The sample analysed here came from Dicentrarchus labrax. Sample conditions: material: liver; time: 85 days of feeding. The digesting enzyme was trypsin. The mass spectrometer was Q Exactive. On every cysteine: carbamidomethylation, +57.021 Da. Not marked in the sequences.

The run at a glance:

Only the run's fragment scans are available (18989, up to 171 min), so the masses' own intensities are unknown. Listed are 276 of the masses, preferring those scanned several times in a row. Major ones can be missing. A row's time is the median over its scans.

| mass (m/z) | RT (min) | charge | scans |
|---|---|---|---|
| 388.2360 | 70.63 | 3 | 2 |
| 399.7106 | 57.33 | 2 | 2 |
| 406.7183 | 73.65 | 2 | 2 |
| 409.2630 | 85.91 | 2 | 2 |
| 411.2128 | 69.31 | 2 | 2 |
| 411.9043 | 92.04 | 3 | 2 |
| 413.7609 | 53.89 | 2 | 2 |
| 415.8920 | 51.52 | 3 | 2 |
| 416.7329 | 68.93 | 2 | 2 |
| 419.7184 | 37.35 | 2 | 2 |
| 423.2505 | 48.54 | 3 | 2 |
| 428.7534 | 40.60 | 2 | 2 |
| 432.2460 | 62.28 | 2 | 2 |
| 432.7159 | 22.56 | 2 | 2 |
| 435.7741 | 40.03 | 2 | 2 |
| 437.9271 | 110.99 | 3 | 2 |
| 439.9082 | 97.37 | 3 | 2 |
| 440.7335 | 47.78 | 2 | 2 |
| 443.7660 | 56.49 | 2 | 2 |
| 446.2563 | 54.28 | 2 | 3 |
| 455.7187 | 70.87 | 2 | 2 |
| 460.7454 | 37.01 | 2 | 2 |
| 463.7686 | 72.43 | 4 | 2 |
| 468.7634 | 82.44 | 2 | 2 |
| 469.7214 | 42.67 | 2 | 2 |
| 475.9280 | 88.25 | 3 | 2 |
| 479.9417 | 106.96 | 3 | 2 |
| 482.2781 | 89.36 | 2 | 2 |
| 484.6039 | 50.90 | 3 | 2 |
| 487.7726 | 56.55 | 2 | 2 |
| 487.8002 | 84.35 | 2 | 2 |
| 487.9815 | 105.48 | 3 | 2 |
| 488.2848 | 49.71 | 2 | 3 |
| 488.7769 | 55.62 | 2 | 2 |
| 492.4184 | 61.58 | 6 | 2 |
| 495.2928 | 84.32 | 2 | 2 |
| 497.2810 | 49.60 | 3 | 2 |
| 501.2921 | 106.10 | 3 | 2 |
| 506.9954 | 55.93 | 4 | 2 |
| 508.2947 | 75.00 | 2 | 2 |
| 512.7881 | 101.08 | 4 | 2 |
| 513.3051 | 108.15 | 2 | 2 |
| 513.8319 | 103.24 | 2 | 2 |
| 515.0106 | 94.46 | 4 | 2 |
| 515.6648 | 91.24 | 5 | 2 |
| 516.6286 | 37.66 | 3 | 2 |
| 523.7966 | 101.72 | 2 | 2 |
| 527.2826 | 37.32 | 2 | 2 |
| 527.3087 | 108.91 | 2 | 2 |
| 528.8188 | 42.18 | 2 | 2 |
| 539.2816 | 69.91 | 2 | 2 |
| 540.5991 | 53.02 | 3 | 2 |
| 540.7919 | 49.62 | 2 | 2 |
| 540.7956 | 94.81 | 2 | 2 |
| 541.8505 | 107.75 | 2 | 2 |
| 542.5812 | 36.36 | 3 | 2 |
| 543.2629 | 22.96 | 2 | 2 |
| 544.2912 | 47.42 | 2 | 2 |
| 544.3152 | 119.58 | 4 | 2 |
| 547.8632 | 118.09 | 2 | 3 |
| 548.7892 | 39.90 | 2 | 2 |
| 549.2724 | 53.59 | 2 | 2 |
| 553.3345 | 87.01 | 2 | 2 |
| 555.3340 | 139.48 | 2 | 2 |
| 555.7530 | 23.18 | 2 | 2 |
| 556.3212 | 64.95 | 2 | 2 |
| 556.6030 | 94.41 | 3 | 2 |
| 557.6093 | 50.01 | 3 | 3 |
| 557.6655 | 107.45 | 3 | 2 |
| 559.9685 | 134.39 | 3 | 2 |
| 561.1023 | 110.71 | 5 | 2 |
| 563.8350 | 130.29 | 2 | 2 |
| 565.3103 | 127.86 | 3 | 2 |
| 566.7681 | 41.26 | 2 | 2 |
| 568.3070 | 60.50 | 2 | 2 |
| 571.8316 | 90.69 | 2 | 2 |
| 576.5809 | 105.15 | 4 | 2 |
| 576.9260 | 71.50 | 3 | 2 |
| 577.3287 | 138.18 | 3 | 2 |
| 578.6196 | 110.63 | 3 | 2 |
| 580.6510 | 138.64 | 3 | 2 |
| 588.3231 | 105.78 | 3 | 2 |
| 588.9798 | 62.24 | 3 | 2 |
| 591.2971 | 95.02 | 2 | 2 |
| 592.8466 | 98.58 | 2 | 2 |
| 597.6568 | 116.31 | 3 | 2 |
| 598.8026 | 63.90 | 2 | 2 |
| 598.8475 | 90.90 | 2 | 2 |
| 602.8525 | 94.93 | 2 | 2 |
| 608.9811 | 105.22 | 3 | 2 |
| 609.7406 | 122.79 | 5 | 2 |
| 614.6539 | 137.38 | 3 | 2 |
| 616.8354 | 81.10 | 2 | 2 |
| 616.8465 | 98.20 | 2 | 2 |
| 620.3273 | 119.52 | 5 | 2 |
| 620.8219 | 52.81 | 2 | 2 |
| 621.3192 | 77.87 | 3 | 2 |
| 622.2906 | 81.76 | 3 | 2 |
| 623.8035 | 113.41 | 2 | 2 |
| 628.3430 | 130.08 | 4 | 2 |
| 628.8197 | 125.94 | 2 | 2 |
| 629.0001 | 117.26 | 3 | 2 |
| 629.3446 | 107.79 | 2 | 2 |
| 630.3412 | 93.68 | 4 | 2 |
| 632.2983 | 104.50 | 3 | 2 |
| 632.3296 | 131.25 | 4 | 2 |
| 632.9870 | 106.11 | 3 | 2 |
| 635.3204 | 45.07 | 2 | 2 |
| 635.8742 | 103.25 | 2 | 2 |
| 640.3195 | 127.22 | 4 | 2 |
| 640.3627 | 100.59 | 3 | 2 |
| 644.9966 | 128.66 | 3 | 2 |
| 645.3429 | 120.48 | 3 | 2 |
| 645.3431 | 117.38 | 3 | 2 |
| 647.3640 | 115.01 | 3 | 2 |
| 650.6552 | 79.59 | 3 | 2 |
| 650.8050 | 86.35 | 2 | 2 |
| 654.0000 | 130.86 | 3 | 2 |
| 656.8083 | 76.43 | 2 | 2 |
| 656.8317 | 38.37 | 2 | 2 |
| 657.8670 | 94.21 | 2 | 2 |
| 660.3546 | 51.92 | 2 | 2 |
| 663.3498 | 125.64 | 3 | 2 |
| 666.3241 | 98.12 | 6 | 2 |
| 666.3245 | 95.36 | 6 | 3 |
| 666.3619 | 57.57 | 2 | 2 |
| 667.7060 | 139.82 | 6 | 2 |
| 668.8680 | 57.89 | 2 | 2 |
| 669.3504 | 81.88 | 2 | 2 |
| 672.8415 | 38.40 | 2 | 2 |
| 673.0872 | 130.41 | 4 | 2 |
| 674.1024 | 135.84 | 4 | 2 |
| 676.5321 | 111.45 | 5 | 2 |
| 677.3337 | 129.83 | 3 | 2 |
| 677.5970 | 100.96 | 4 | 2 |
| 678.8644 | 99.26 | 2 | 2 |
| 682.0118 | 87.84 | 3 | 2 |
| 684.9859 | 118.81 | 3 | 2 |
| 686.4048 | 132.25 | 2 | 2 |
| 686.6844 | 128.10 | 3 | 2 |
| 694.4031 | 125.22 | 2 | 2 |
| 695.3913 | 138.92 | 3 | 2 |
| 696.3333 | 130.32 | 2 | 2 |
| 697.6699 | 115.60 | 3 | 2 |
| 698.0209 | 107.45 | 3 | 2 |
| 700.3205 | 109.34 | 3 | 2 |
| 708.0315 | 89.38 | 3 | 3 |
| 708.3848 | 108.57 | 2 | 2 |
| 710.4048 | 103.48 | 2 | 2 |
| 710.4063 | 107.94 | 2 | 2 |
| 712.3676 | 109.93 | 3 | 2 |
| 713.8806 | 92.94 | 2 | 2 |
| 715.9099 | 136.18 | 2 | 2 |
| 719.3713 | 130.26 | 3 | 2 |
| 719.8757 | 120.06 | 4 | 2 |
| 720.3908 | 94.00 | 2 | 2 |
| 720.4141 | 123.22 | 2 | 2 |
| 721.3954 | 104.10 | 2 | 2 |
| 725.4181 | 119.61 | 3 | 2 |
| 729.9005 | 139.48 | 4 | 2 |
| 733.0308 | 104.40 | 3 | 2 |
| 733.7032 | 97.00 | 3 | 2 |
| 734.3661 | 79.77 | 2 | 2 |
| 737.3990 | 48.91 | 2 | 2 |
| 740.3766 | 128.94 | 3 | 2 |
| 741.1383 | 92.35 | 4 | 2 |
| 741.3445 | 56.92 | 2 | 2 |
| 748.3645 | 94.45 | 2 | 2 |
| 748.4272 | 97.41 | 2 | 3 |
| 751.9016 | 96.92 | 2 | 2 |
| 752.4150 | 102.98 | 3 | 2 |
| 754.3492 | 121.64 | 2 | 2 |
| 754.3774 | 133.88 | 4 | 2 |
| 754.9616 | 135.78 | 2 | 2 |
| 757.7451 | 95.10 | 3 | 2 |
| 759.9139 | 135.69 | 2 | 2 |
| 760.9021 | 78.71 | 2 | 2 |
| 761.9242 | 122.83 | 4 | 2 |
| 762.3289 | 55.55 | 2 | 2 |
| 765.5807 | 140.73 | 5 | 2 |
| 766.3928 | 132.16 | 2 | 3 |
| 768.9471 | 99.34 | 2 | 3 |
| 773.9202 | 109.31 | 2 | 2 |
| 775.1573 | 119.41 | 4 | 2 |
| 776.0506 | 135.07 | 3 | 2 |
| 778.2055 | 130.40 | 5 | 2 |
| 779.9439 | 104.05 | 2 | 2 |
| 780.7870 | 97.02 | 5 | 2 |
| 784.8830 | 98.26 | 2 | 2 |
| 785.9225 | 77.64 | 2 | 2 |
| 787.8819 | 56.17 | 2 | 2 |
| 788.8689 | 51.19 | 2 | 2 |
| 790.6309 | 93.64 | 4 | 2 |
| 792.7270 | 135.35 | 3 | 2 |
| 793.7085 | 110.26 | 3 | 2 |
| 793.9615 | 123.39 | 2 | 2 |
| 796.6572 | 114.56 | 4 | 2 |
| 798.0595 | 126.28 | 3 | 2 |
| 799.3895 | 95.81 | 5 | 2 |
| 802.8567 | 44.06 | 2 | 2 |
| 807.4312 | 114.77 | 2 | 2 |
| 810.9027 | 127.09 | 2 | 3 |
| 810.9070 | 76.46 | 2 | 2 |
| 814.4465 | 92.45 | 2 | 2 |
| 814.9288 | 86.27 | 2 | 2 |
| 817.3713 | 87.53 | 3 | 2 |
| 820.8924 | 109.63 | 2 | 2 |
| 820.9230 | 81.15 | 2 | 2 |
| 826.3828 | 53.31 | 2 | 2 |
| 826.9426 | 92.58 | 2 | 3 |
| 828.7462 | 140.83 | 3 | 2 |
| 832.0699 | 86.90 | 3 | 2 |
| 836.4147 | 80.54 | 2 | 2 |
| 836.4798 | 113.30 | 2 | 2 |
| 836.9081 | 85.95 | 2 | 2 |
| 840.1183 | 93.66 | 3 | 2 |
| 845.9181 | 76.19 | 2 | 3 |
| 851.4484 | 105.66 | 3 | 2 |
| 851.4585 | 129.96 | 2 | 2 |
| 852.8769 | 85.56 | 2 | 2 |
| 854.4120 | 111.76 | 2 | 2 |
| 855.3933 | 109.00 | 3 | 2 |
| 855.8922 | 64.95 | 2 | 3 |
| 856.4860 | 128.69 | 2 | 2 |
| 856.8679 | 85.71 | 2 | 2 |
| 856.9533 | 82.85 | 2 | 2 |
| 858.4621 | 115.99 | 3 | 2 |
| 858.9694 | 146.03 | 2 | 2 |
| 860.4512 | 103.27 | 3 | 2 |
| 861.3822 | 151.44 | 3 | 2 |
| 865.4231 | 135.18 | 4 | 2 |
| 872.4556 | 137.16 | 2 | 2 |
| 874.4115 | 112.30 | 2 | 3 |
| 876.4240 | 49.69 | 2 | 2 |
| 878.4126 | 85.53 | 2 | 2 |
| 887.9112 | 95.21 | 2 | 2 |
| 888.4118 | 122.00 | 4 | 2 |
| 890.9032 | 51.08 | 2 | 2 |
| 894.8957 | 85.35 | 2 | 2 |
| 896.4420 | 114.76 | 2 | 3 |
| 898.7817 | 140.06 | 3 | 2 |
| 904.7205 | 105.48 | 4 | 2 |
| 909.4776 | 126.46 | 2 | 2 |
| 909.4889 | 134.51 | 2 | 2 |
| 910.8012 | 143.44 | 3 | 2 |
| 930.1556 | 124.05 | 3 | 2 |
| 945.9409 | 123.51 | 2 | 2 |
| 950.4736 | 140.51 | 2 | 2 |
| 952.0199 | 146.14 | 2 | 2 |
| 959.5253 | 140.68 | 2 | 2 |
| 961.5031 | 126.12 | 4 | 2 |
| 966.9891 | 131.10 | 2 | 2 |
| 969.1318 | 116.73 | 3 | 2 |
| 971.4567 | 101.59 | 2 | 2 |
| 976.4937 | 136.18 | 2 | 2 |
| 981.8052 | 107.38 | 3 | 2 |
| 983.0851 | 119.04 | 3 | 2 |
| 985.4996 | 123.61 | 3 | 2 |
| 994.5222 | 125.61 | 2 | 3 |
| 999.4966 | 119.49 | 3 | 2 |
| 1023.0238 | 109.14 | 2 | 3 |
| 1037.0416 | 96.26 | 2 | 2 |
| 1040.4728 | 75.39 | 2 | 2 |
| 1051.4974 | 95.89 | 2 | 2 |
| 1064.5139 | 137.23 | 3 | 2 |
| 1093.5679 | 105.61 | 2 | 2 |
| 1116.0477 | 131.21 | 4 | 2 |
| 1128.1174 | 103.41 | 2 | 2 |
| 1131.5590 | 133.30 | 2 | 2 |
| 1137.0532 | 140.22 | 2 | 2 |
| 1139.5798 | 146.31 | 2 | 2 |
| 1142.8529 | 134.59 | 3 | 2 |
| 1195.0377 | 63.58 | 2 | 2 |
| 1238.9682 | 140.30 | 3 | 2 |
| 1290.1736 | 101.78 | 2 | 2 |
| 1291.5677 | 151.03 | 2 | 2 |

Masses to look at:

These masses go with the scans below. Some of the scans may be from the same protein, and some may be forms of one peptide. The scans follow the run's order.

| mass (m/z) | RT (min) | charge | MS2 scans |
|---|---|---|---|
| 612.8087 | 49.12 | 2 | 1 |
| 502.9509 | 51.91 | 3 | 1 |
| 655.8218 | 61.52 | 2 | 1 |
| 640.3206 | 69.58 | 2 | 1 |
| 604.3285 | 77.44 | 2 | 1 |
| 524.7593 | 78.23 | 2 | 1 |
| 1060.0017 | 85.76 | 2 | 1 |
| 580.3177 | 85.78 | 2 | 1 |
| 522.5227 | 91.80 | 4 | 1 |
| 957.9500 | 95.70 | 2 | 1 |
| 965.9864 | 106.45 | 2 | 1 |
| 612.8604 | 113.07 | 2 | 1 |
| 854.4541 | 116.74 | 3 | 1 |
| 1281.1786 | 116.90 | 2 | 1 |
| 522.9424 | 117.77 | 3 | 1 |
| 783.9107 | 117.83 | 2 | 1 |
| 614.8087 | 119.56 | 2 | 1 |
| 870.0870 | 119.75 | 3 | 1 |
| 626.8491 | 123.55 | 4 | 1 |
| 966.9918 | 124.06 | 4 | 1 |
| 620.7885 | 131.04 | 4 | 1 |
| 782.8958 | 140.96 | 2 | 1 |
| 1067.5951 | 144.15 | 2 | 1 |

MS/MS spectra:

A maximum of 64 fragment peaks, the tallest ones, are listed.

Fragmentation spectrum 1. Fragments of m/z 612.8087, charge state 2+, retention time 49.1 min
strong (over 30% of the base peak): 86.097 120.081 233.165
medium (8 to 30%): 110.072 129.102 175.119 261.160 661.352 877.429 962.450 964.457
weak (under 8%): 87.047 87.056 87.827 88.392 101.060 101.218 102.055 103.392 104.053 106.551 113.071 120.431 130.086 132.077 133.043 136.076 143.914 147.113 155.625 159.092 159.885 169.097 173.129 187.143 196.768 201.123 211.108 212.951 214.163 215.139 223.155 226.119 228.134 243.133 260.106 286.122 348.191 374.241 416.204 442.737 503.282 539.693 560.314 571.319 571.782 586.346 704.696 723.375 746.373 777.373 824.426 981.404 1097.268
Match: FLSTDGTELNK
How sure: very high
Other contenders: -
Peaks accounted for:
y1+	147.113
y3+	374.241
y4+	503.282
y6+	661.352
y8+	877.429
b2+	261.160
b3+	348.191
b9+	964.457
y1-H2O+	129.102
y1-NH3+	130.086
a2+	233.165
LS-CO internal	173.129
LS internal	201.123
EL-CO internal	215.139
LN internal	228.134
EL internal	243.133
immonium L/I	86.097
immonium N	87.056
immonium E	102.055
immonium F	120.081

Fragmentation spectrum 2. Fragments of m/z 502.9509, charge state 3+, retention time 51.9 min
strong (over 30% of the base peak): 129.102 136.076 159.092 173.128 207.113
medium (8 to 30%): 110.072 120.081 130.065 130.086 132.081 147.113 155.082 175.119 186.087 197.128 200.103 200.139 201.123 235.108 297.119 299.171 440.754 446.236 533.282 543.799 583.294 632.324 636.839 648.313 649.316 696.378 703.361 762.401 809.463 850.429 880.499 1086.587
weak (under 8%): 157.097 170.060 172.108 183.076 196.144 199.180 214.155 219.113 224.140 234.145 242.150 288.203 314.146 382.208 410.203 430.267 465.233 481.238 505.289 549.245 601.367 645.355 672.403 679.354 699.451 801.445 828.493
Match: SLQANIALIHNNAK
How sure: very high
Other contenders: -
Peaks accounted for:
y1+	147.113
y4+	446.236
y5+	583.294
y6+	696.378
y7+	809.463
y8+	880.499
y8++	440.754
b2+	201.123
b12++	645.355
y1-H2O+	129.102
y1-NH3+	130.086
y2-H2O+	200.139
y6-NH3+	679.354
b4-H2O+	382.208
b12-NH3++	636.839
a2+	173.128
ANI internal	299.171
QAN internal	314.146
immonium H	110.072

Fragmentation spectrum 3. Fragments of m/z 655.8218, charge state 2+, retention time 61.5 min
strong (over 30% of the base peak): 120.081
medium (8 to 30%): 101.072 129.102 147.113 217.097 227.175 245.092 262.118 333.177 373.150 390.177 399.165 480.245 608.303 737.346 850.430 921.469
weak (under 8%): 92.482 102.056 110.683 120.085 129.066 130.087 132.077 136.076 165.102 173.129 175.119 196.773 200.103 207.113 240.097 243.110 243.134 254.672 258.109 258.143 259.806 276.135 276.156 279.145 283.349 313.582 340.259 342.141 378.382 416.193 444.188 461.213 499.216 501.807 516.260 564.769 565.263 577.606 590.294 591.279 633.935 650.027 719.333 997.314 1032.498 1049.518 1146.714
Match: FNQALEQFGEK
How sure: very high
Other contenders: -
Peaks accounted for:
y1+	147.113
y2+	276.156
y3+	333.177
y4+	480.245
y5+	608.303
y6+	737.346
y7+	850.430
y8+	921.469
y9+	1049.518
b2+	262.118
b3+	390.177
b4+	461.213
y1-H2O+	129.102
y1-NH3+	130.087
y2-H2O+	258.143
y5-H2O+	590.294
y5-NH3+	591.279
y6-H2O+	719.333
y9-NH3+	1032.498
y9-H2O++	516.260
b2-NH3+	245.092
b3-NH3+	373.150
b4-NH3+	444.188
QA internal	200.103
EQ-H2O internal	240.097
NQ internal	243.110
LE internal	243.134
EQ internal	258.109
QF internal	276.135
immonium Q	101.072
immonium E	102.056
immonium F	120.081

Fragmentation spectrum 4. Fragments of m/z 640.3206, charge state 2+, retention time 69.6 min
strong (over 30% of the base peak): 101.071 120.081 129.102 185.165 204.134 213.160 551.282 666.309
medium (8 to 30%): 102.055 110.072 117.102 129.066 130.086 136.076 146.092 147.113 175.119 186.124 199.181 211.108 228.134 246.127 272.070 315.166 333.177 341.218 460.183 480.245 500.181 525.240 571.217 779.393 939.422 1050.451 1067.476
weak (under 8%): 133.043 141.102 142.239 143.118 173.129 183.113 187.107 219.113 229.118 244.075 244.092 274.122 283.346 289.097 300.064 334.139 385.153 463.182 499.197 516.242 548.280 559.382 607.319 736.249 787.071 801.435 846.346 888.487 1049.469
Match: LVQCIDAFEGK
How sure: very high
Other contenders: -
Peaks accounted for:
y1+	147.113
y2+	204.134
y3+	333.177
y4+	480.245
y5+	551.282
y6+	666.309
y7+	779.393
y8+	939.422
y9+	1067.476
b2+	213.160
b3+	341.218
y1-H2O+	129.102
y1-NH3+	130.086
y2-H2O+	186.124
y2-NH3+	187.107
y3-H2O+	315.166
y9-H2O+	1049.469
y9-NH3+	1050.451
y9-H2O++	525.240
a2+	185.165
AF internal	219.113
VQ internal	228.134
ID internal	229.118
CI-CO internal	246.127
CI internal	274.122
QC internal	289.097
DAF internal	334.139
CIDA internal	460.183
DAFE internal	463.182
immonium Q	101.071
immonium E	102.055
immonium F	120.081
immonium C(cam)	133.043

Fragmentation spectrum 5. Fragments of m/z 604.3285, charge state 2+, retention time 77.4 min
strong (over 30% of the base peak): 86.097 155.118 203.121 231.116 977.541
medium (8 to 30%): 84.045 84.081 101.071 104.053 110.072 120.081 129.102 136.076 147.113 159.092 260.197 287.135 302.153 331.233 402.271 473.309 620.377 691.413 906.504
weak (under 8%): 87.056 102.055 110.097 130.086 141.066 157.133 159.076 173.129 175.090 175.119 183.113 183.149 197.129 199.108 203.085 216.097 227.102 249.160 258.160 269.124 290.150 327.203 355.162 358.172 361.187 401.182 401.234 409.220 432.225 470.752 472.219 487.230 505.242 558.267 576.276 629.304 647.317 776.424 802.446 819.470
Match: VMASQAFAAALK
How sure: very high
Other contenders: -
Peaks accounted for:
y1+	147.113
y2+	260.197
y3+	331.233
y4+	402.271
y5+	473.309
y6+	620.377
y7+	691.413
y8+	819.470
y9+	906.504
y10+	977.541
b2+	231.116
b3+	302.153
y1-H2O+	129.102
y1-NH3+	130.086
y8-NH3+	802.446
a2+	203.121
AS-H2O internal	141.066
AS internal	159.076
MA-CO internal	175.090
MA internal	203.085
SQ internal	216.097
ASQ-H2O internal	269.124
ASQ internal	287.135
AFA internal	290.150
AAAL internal	327.203
ASQA internal	358.172
AFAA internal	361.187
immonium Q-NH3	84.045
immonium K-NH3	84.081
immonium L/I	86.097
immonium Q	101.071
immonium M	104.053
immonium F	120.081

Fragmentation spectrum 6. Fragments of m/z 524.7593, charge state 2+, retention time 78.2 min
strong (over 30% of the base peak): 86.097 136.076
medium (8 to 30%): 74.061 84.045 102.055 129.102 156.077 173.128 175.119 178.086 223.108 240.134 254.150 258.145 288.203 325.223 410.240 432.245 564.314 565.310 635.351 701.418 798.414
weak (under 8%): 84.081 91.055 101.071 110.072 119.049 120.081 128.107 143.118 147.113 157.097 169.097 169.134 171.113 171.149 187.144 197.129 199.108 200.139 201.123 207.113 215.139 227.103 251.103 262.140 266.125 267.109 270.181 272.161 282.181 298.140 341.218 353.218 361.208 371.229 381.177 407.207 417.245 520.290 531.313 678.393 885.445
Match: YSYAFELR
How sure: very high
Other contenders: -
Peaks accounted for:
y1+	175.119
y2+	288.203
y3+	417.245
y4+	564.314
y5+	635.351
y6+	798.414
y7+	885.445
b2+	251.103
a2+	223.108
immonium E-H2O	84.045
immonium L/I	86.097
immonium E	102.055
immonium F	120.081
immonium Y	136.076

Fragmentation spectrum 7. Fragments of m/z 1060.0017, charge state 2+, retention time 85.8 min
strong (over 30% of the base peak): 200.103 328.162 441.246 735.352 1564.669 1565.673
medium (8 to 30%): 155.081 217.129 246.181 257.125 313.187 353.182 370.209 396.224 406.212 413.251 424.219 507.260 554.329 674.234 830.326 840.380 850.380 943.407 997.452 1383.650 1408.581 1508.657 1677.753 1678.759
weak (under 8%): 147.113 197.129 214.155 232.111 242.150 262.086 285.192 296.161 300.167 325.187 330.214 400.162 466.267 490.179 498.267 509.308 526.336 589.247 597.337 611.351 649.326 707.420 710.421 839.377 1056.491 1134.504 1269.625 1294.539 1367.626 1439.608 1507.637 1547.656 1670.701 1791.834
Match: unknown

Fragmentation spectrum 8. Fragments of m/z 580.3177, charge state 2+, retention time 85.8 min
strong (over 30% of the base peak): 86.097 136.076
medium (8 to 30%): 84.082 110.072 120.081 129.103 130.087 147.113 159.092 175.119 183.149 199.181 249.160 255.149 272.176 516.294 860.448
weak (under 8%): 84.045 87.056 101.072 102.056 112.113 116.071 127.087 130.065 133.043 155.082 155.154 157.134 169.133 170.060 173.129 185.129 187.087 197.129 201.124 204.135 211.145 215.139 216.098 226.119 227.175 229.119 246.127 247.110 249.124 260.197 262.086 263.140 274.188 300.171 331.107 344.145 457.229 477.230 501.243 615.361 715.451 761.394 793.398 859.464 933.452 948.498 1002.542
Match: ILDDLLTNKD
How sure: low
Other contenders: -
Peaks accounted for:
y4+	477.230
y8+	933.452
b2+	227.175
b4+	457.229
a2+	199.181
LDD internal	344.145
immonium K-NH3	84.082
immonium L/I	86.097
immonium N	87.056

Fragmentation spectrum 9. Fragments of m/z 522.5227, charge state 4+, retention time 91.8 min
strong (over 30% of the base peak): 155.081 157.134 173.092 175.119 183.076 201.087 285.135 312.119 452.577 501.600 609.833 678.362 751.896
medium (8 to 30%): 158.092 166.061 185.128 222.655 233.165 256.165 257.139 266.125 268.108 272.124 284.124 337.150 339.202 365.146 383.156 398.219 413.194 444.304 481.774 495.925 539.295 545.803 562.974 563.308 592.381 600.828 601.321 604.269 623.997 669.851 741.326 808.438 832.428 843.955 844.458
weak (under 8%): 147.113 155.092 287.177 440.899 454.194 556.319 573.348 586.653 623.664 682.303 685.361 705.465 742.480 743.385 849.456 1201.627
Match: EAEAAIFHQQLFEELRR
How sure: very high
Other contenders: -
Peaks accounted for:
y1+	175.119
y3+	444.304
y3++	222.655
y4+	573.348
y4++	287.177
y6+	849.456
y7++	481.774
y8++	545.803
y9++	609.833
y10++	678.362
y10+++	452.577
y11++	751.896
y11+++	501.600
y12++	808.438
y12+++	539.295
y13++	843.955
y13+++	562.974
y14+++	586.653
b2+	201.087
y1-NH3+	158.092
y4-NH3+	556.319
y5-NH3+	685.361
y6-NH3+	832.428
y9-NH3+	1201.627
y9-H2O++	600.828
y9-NH3++	601.321
y10-NH3++	669.851
y11-NH3++	743.385
b2-H2O+	183.076
b3-H2O+	312.119
b4-H2O+	383.156
b5-H2O+	454.194
a2+	173.092
AI-CO internal	157.134
AI internal	185.128
AAI internal	256.165
FH-CO internal	257.139
HQ internal	266.125
AEA internal	272.124
FH internal	285.135
IFH internal	398.219
FHQ internal	413.194
y13+++ isotope	563.308
y13++ isotope	844.458

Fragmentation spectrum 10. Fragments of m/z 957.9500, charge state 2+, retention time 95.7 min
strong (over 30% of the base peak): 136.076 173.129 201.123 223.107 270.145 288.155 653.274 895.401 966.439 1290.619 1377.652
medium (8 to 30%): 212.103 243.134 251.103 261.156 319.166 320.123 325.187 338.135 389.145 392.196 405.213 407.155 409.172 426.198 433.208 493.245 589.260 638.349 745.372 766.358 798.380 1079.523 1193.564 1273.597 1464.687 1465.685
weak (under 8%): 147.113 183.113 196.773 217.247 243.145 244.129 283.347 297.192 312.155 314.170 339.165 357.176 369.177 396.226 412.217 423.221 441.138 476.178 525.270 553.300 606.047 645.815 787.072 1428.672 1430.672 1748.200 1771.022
Match: SLSYSSPNLAELCTMNK
How sure: very high
Other contenders: -
Peaks accounted for:
y1+	147.113
y2+	261.156
y3+	392.196
y4+	493.245
y5+	653.274
y6+	766.358
y7+	895.401
y8+	966.439
y9+	1079.523
y10+	1193.564
y11+	1290.619
y11++	645.815
y12+	1377.652
y13+	1464.687
b2+	201.123
b3+	288.155
y2-H2O+	243.145
y2-NH3+	244.129
y11-NH3+	1273.597
b2-H2O+	183.113
b3-H2O+	270.145
b4-H2O+	433.208
a2+	173.129
PN internal	212.103
SY-CO internal	223.107
EL internal	243.134
SY internal	251.103
LAE internal	314.170
SYS-H2O internal	320.123
PNL internal	325.187
SYS internal	338.135
PNLA internal	396.226
SPNL internal	412.217
PNLAE internal	525.270
PNLAEL internal	638.349
immonium Y	136.076
y13+ isotope	1465.685

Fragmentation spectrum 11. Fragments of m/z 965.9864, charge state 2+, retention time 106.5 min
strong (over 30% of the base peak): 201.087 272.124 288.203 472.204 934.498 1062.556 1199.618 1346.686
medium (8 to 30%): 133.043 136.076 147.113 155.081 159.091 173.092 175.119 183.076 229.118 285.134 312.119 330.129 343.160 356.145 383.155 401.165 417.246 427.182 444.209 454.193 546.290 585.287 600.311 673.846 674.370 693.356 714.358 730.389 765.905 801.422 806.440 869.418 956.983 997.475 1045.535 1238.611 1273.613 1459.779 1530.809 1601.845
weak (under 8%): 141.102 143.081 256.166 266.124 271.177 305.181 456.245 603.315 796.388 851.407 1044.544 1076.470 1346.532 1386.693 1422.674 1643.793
Against scan 9, this peptide measures about 156.10 Da lighter. Recurring here: scan 9's b2+ and y1+. Moved by the same mass, divided by the ion's charge: scan 9's y3+ to 288.203 (y2+ here), y4+ to 417.246 (y3+ here), y6+ to 693.356 (y5+ here), y10++ to 600.311 (y9++ here), y11++ to 673.846 (y10++ here).
Match: EAEAAIFHQQLFEELR
How sure: very high
Other contenders: -
Peaks accounted for:
y1+	175.119
y2+	288.203
y3+	417.246
y4+	546.290
y5+	693.356
y6+	806.440
y7+	934.498
y8+	1062.556
y9+	1199.618
y9++	600.311
y10+	1346.686
y10++	673.846
y11+	1459.779
y11++	730.389
y12+	1530.809
y12++	765.905
y13+	1601.845
y13++	801.422
b2+	201.087
b3+	330.129
b4+	401.165
b5+	472.204
b6+	585.287
b8+	869.418
b9+	997.475
b11+	1238.611
y2-NH3+	271.177
y8-H2O+	1044.544
y8-NH3+	1045.535
b2-H2O+	183.076
b3-H2O+	312.119
b4-H2O+	383.155
b5-H2O+	454.193
b8-H2O+	851.407
a2+	173.092
a5+	444.209
parent-H2O++	956.983
AA internal	143.081
AAI internal	256.166
HQ internal	266.124
AEA internal	272.124
FH internal	285.134
AEAA internal	343.160

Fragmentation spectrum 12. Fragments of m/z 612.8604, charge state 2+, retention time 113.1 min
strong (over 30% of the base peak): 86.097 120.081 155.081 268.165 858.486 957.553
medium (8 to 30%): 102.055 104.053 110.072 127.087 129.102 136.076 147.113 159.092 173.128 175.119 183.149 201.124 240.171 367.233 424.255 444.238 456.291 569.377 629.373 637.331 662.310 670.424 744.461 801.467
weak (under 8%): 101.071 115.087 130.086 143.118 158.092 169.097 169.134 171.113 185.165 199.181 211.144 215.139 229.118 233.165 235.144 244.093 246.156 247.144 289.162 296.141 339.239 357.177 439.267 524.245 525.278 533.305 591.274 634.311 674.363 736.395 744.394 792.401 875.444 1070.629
Match: GPLVNASLRAAR
How sure: high
Other contenders: -
Peaks accounted for:
y1+	175.119
y2+	246.156
y8+	858.486
y9+	957.553
y10+	1070.629
b2+	155.081
b3+	268.165
b4+	367.233
y1-NH3+	158.092
a2+	127.087
a3+	240.171
a4+	339.239
SL-CO internal	173.128
PL-CO internal	183.149
SL internal	201.124
PL internal	211.144
PLVN internal	424.255
immonium L/I	86.097

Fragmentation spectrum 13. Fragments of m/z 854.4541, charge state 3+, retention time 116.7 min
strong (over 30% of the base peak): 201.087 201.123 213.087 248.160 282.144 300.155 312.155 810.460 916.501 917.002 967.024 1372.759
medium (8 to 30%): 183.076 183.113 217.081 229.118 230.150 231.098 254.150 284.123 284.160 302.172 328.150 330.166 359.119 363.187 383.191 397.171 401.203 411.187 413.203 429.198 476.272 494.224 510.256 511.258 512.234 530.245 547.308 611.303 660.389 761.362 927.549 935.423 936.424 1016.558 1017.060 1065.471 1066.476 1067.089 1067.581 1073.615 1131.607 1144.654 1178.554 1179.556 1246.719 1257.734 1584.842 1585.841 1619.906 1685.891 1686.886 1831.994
Match: EAVETVTPDPLYYRPVAIALDTK
How sure: very high
Other contenders: -
Peaks accounted for:
y2+	248.160
y3+	363.187
y4+	476.272
y5+	547.308
y6+	660.389
y9+	927.549
y11+	1246.719
y14+	1619.906
y14++	810.460
y16+	1831.994
y16++	916.501
y17++	967.024
y18++	1016.558
y19++	1067.089
y20++	1131.607
b2+	201.087
b3+	300.155
b4+	429.198
b5+	530.245
y2-H2O+	230.150
b2-H2O+	183.076
b3-H2O+	282.144
b4-H2O+	411.187
b5-H2O+	512.234
b6-H2O+	611.303
a4+	401.203
TV-H2O internal	183.113
TV internal	201.123
PD internal	213.087
DT internal	217.081
VE internal	229.118
ET internal	231.098
TVT-H2O internal	284.160
TVT internal	302.172
VET-H2O internal	312.155
VET internal	330.166
VTPD internal	413.203
y16++ isotope	917.002
y18++ isotope	1017.060

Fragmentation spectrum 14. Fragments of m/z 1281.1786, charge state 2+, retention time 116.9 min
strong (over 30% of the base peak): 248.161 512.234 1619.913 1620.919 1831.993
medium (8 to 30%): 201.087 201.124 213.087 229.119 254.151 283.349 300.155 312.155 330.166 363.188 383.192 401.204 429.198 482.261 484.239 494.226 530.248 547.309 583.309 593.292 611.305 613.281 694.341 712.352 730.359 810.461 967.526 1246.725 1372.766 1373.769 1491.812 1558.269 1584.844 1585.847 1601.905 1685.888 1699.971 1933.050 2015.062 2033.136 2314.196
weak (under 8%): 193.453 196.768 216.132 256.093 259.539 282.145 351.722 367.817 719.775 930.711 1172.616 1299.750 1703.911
Same neutral mass as scan 13, in a different charge state and at about the same time. Shared peaks include scan 13's b5+, y2+, y3+, y5+, y11+, y14+, y14++ and y16+.
Match: EAVETVTPDPLYYRPVAIALDTK
How sure: very high
Other contenders: -
Peaks accounted for:
y2+	248.161
y3+	363.188
y5+	547.309
y11+	1246.725
y14+	1619.913
y14++	810.461
y16+	1831.993
y17+	1933.050
b2+	201.087
b3+	300.155
b4+	429.198
b5+	530.248
b7+	730.359
b18+	2015.062
b21+	2314.196
y14-H2O+	1601.905
y21-NH3++	1172.616
b3-H2O+	282.145
b5-H2O+	512.234
b6-H2O+	611.305
b7-H2O+	712.352
a4+	401.204
TV internal	201.124
PD internal	213.087
VE internal	229.119
VET-H2O internal	312.155
VET internal	330.166
y14+ isotope	1620.919

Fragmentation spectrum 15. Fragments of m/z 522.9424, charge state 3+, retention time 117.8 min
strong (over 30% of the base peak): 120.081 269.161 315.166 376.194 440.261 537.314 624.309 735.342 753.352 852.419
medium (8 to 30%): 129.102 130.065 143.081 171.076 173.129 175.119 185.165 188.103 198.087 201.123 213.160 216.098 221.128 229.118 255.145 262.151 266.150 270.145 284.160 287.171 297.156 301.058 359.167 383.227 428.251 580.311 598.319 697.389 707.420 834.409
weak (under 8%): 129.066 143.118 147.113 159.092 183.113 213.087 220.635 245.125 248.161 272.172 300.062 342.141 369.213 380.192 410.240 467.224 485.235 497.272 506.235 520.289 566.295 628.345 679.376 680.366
Match: NTVLSTVVETFNSR
How sure: very high
Other contenders: -
Peaks accounted for:
y1+	175.119
y2+	262.151
y3+	376.194
y5+	624.309
y6+	753.352
y7+	852.419
b2+	216.098
b3+	315.166
b4+	428.251
y2-NH3+	245.125
y3-NH3+	359.167
y4-NH3+	506.235
y6-H2O+	735.342
y7-H2O+	834.409
b2-H2O+	198.087
b3-H2O+	297.156
b4-H2O+	410.240
b5-H2O+	497.272
b6-H2O+	598.319
b7-H2O+	697.389
a2+	188.103
a3+	287.171
TV-CO internal	173.129
TV-H2O internal	183.113
VL-CO internal	185.165
TV internal	201.123
VL internal	213.160
VE internal	229.118
immonium F	120.081

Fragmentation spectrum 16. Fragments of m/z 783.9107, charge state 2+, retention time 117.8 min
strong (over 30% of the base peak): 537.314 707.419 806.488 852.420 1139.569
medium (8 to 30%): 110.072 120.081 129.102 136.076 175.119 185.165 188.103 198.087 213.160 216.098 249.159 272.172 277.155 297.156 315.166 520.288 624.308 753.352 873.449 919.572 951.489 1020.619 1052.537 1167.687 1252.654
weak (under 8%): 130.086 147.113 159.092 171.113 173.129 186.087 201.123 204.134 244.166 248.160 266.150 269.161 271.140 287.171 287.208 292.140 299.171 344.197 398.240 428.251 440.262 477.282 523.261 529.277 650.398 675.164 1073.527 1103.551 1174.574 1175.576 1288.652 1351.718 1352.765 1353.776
The same neutral mass as scan 15, in a different charge state and at about the same time. Recurring here: scan 15's b2+, b3+, b4+, y1+, y5+, y6+ and y7+.
Match: NTVLSTVVETFNSR
How sure: very high
Other contenders: -
Peaks accounted for:
y1+	175.119
y4+	523.261
y5+	624.308
y6+	753.352
y7+	852.420
y8+	951.489
y9+	1052.537
y10+	1139.569
y11+	1252.654
y12+	1351.718
b2+	216.098
b3+	315.166
b4+	428.251
b2-H2O+	198.087
b3-H2O+	297.156
b12-NH3+	1288.652
a2+	188.103
a3+	287.171
immonium F	120.081
Likely co-fragmented peptide: VLGQFTLVGIPPAPR [z=2] - b2+ 213.160, y2+ 272.172, b4+ 398.240, y4+ 440.262, y5+ 537.314, y6+ 650.398, y7+ 707.419, y8+ 806.488, y9+ 919.572, y10+ 1020.619, y11+ 1167.687, y13+ 1352.765

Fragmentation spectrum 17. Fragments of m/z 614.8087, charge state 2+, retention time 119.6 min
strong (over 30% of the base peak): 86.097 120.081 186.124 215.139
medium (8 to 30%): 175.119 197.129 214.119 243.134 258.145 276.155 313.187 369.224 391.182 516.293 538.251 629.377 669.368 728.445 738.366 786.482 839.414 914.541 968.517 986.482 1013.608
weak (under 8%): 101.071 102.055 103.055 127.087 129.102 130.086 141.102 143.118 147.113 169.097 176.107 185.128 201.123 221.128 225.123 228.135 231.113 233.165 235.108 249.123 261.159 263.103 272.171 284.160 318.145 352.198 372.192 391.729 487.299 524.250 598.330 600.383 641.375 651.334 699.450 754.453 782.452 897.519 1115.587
Match: ELFTSLFDEK
How sure: very high
Other contenders: -
Peaks accounted for:
y1+	147.113
y2+	276.155
y3+	391.182
y4+	538.251
y5+	651.334
y6+	738.366
y7+	839.414
y8+	986.482
b2+	243.134
y1-H2O+	129.102
y1-NH3+	130.086
y2-H2O+	258.145
b2-H2O+	225.123
b3-H2O+	372.192
a1+	102.055
a2+	215.139
SL internal	201.123
FT-CO internal	221.128
FT-H2O internal	231.113
LF-CO internal	233.165
FD-CO internal	235.108
FT internal	249.123
LF internal	261.159
FD internal	263.103
immonium L/I	86.097
immonium F	120.081
Likely co-fragmented peptide: STRPGVAIADFVIFPPR [z=3] - y1+ 175.119, y2+ 272.171, y3+ 369.224, y4+ 516.293, b6+ 598.330, y5+ 629.377, b7+ 669.368, y6+ 728.445, b8+ 782.452, b10+ 968.517, b11+ 1115.587

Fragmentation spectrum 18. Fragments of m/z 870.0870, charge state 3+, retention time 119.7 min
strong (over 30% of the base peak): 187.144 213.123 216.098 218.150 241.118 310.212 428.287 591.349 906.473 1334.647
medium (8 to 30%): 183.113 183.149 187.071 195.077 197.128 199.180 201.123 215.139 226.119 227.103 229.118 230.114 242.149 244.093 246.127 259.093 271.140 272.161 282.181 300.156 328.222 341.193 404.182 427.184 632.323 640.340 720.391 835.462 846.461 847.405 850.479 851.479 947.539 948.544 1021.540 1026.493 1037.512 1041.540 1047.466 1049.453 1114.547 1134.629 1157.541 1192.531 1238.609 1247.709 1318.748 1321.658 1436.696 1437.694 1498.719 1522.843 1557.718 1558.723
Match: VATQCLQLHGGWGYMWEYPIAK
How sure: high
Other contenders: -
Peaks accounted for:
y2+	218.150
y4+	428.287
y5+	591.349
y6+	720.391
y7+	906.473
y8+	1037.512
y13+	1557.718
b3+	272.161
y2-NH3+	201.123
PIA internal	282.181
y13+ isotope	1558.723

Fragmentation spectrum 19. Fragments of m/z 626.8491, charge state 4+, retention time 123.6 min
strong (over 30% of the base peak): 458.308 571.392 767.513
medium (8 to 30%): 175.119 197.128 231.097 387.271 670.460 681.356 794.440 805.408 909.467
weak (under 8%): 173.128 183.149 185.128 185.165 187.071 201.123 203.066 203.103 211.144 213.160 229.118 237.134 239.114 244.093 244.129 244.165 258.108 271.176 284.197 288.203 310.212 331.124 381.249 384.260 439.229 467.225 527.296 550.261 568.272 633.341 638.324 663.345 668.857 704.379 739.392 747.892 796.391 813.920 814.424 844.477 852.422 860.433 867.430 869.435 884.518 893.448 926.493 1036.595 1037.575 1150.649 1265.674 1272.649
Match: TEVHTLLDKIDAASDQPVLAVLR
How sure: very high
Other contenders: -
Peaks accounted for:
y1+	175.119
y2+	288.203
y3+	387.271
y4+	458.308
y5+	571.392
y6+	670.460
y7+	767.513
y7++	384.260
b2+	231.097
b4+	467.225
b5+	568.272
b6+	681.356
b7+	794.440
b8+	909.467
b10+	1150.649
b11+	1265.674
b11++	633.341
b12++	668.857
b13++	704.379
b14++	747.892
b15++	805.408
b16++	869.435
y2-NH3+	271.176
b5-H2O+	550.261
b6-H2O+	663.345
b16-H2O++	860.433
a2+	203.103
a4+	439.229
LA internal	185.128
VL-CO internal	185.165
DA internal	187.071
PV internal	197.128
EV-CO internal	201.123
SD internal	203.066
VL internal	213.160
EV internal	229.118
VH internal	237.134
HT internal	239.114
DQ internal	244.093
DK internal	244.129
DAA internal	258.108
VLA internal	284.197
PVL internal	310.212
SDQ internal	331.124
PVLA internal	381.249

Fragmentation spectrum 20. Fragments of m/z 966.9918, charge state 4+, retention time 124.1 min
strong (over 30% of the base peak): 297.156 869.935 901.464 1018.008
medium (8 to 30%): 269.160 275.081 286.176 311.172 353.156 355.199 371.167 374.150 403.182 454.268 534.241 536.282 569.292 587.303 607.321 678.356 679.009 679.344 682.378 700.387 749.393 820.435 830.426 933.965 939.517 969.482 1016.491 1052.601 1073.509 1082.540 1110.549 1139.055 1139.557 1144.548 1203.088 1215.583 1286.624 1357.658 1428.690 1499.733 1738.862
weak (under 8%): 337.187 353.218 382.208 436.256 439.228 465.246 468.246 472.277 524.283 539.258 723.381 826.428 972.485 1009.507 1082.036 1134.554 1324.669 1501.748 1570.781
Match: no reliable match

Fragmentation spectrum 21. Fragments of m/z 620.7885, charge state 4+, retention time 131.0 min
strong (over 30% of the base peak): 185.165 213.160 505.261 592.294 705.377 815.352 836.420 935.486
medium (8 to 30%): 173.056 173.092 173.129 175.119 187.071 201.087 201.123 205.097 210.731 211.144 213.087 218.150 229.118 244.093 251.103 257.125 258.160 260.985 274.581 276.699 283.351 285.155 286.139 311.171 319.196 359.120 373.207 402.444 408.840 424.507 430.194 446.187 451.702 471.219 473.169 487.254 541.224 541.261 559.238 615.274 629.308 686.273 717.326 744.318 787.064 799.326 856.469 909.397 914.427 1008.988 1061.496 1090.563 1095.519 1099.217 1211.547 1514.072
Match: AEGSDVANAVLDGADCVMLSGETAK
How sure: very high
Other contenders: -
Peaks accounted for:
y2+	218.150
y3+	319.196
y5+	505.261
y6+	592.294
y7+	705.377
y8+	836.420
y9+	935.486
y10+	1095.519
b2+	201.087
b6+	559.238
b8+	744.318
b9+	815.352
b10+	914.427
y2-NH3+	201.123
y5-H2O+	487.254
b6-H2O+	541.224
a2+	173.092
DG internal	173.056
VL-CO internal	185.165
EG internal	187.071
VL internal	213.160
LD internal	229.118
DGA internal	244.093
ANA internal	257.125
VAN internal	285.155
DVA internal	286.139
DGAD internal	359.120

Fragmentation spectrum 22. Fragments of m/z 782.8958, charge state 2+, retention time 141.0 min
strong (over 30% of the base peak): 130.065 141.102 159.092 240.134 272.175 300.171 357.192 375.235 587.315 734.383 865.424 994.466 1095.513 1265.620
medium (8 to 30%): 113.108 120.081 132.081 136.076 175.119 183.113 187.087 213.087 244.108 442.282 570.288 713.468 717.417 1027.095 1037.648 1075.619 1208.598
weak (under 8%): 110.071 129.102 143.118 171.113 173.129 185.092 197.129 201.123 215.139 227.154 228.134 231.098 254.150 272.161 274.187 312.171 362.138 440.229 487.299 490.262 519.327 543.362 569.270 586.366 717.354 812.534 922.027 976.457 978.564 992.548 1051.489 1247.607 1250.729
Match: LWGLTEMFPDTVR
How sure: very high
Other contenders: -
Peaks accounted for:
y1+	175.119
y2+	274.187
y3+	375.235
y4+	490.262
y5+	587.315
y6+	734.383
y7+	865.424
y8+	994.466
y9+	1095.513
y10+	1208.598
y11+	1265.620
b2+	300.171
b3+	357.192
y5-NH3+	570.288
y6-NH3+	717.354
y8-H2O+	976.457
y11-H2O+	1247.607
a2+	272.175
GL-CO internal	143.118
GL internal	171.113
TV-CO internal	173.129
TV-H2O internal	183.113
PD-CO internal	185.092
LT-H2O internal	197.129
TV internal	201.123
PD internal	213.087
LT internal	215.139
TE internal	231.098
WG internal	244.108
GLT-H2O internal	254.150
GLT internal	272.161
TEM internal	362.138
immonium F	120.081
immonium W	159.092

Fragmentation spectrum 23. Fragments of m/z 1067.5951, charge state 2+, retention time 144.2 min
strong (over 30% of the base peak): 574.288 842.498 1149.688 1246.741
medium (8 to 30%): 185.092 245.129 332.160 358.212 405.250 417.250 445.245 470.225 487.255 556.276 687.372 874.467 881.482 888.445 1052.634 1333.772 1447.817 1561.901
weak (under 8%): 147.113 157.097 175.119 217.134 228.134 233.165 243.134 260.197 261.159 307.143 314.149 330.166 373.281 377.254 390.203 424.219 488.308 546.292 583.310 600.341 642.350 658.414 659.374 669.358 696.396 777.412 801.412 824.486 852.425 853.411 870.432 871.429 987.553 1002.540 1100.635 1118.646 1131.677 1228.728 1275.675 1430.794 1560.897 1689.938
Match: SPFLEINSPPPIPSGLDLLK
How sure: very high
Other contenders: -
Peaks accounted for:
y1+	147.113
y2+	260.197
y3+	373.281
y4+	488.308
y6+	658.414
y8+	842.498
y10+	1052.634
y11+	1149.688
y12+	1246.741
y13+	1333.772
y14+	1447.817
y15+	1560.897
y16+	1689.938
b2+	185.092
b3+	332.160
b4+	445.245
b5+	574.288
b6+	687.372
b7+	801.412
b8+	888.445
y8-H2O+	824.486
y11-H2O+	1131.677
y12-H2O+	1228.728
y14-NH3+	1430.794
b3-H2O+	314.149
b5-H2O+	556.276
b6-H2O+	669.358
b8-H2O+	870.432
a2+	157.097
a4+	417.250
a5+	546.292
a6+	659.374
PF-CO internal	217.134
IN internal	228.134
FL-CO internal	233.165
LE internal	243.134
PF internal	245.129
FL internal	261.159
PFL internal	358.212
FLE internal	390.203
PPPI internal	405.250
PSGLD internal	470.225
PFLE internal	487.255
PSGLDL internal	583.310
PFLEI internal	600.341
b8-H2O+ isotope	871.429
y15+ isotope	1561.901

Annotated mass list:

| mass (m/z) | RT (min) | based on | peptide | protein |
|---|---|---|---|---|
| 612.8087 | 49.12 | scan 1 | FLSTDGTELNK | a variant or close relative of cyp1a1 |
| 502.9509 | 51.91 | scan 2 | SLQANIALIHNNAK | Zgc:136858 (A0A8P4K9H6) |
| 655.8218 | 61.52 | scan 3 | FNQALEQFGEK | psmd3 |
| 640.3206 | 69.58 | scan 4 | LVQCIDAFEGK | Myosin light chain kinase, smooth muscle (A0A8P4KKQ7) |
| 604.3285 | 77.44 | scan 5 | VMASQAFAAALK | Tripartite motif containing 25 (A0A8C4F407) |
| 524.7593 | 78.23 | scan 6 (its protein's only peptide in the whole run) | YSYAFELR | Peptidase M14 domain-containing protein (A0A8C4NMP5) (rests on one peptide) |
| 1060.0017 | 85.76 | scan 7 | no label | - |
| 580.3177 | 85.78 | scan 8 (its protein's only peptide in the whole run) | ILDDLLTNKD (only a guess) | renbp, if the peptide is right (rests on one peptide) |
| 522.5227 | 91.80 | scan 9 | EAEAAIFHQQLFEELRR | pklr |
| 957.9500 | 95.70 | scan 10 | SLSYSSPNLAELCTMNK | Zgc:136858 (A0A8P4K9H6) |
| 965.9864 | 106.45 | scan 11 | EAEAAIFHQQLFEELR | pklr |
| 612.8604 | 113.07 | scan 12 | GPLVNASLRAAR | prmt5 |
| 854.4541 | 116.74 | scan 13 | EAVETVTPDPLYYRPVAIALDTK | pklr |
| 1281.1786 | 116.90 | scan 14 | EAVETVTPDPLYYRPVAIALDTK | pklr |
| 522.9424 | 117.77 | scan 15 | NTVLSTVVETFNSR | Tripartite motif containing 25 (A0A8C4F407) |
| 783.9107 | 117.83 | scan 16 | NTVLSTVVETFNSR | Tripartite motif containing 25 (A0A8C4F407) |
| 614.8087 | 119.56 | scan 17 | ELFTSLFDEK | TDO2 |
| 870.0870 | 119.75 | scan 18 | VATQCLQLHGGWGYMWEYPIAK | acadl |
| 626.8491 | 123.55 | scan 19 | TEVHTLLDKIDAASDQPVLAVLR | long-chain-fatty-acid--CoA ligase (A0A8P4GLC7) |
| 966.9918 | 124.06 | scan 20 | no label | - |
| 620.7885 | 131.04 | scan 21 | AEGSDVANAVLDGADCVMLSGETAK | pklr |
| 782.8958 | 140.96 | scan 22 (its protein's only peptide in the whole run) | LWGLTEMFPDTVR | Mitochondrial import receptor subunit TOM22 homolog (A0A8P4GHW8) (rests on one peptide) |
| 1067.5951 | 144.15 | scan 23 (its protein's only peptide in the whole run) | SPFLEINSPPPIPSGLDLLK | SULT1C1 (rests on one peptide) |

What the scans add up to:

- Scans 2 and 10: 2 peptides of Zgc:136858 (A0A8P4K9H6). These scans cover residues 404-417 and 629-645 of its 801 residues.
- Scans 5, 15 and 16: 2 peptides of Tripartite motif containing 25 (LOC127355426, A0A8C4F407). These scans cover residues 70-83 and 332-343 of its 532 residues.
- Scans 9, 11, 13, 14 and 21: 4 peptides of Pyruvate kinase (pklr, A0A8C4GJQ6). These scans cover residues 138-160, 389-413 and 430-446 of its 577 residues.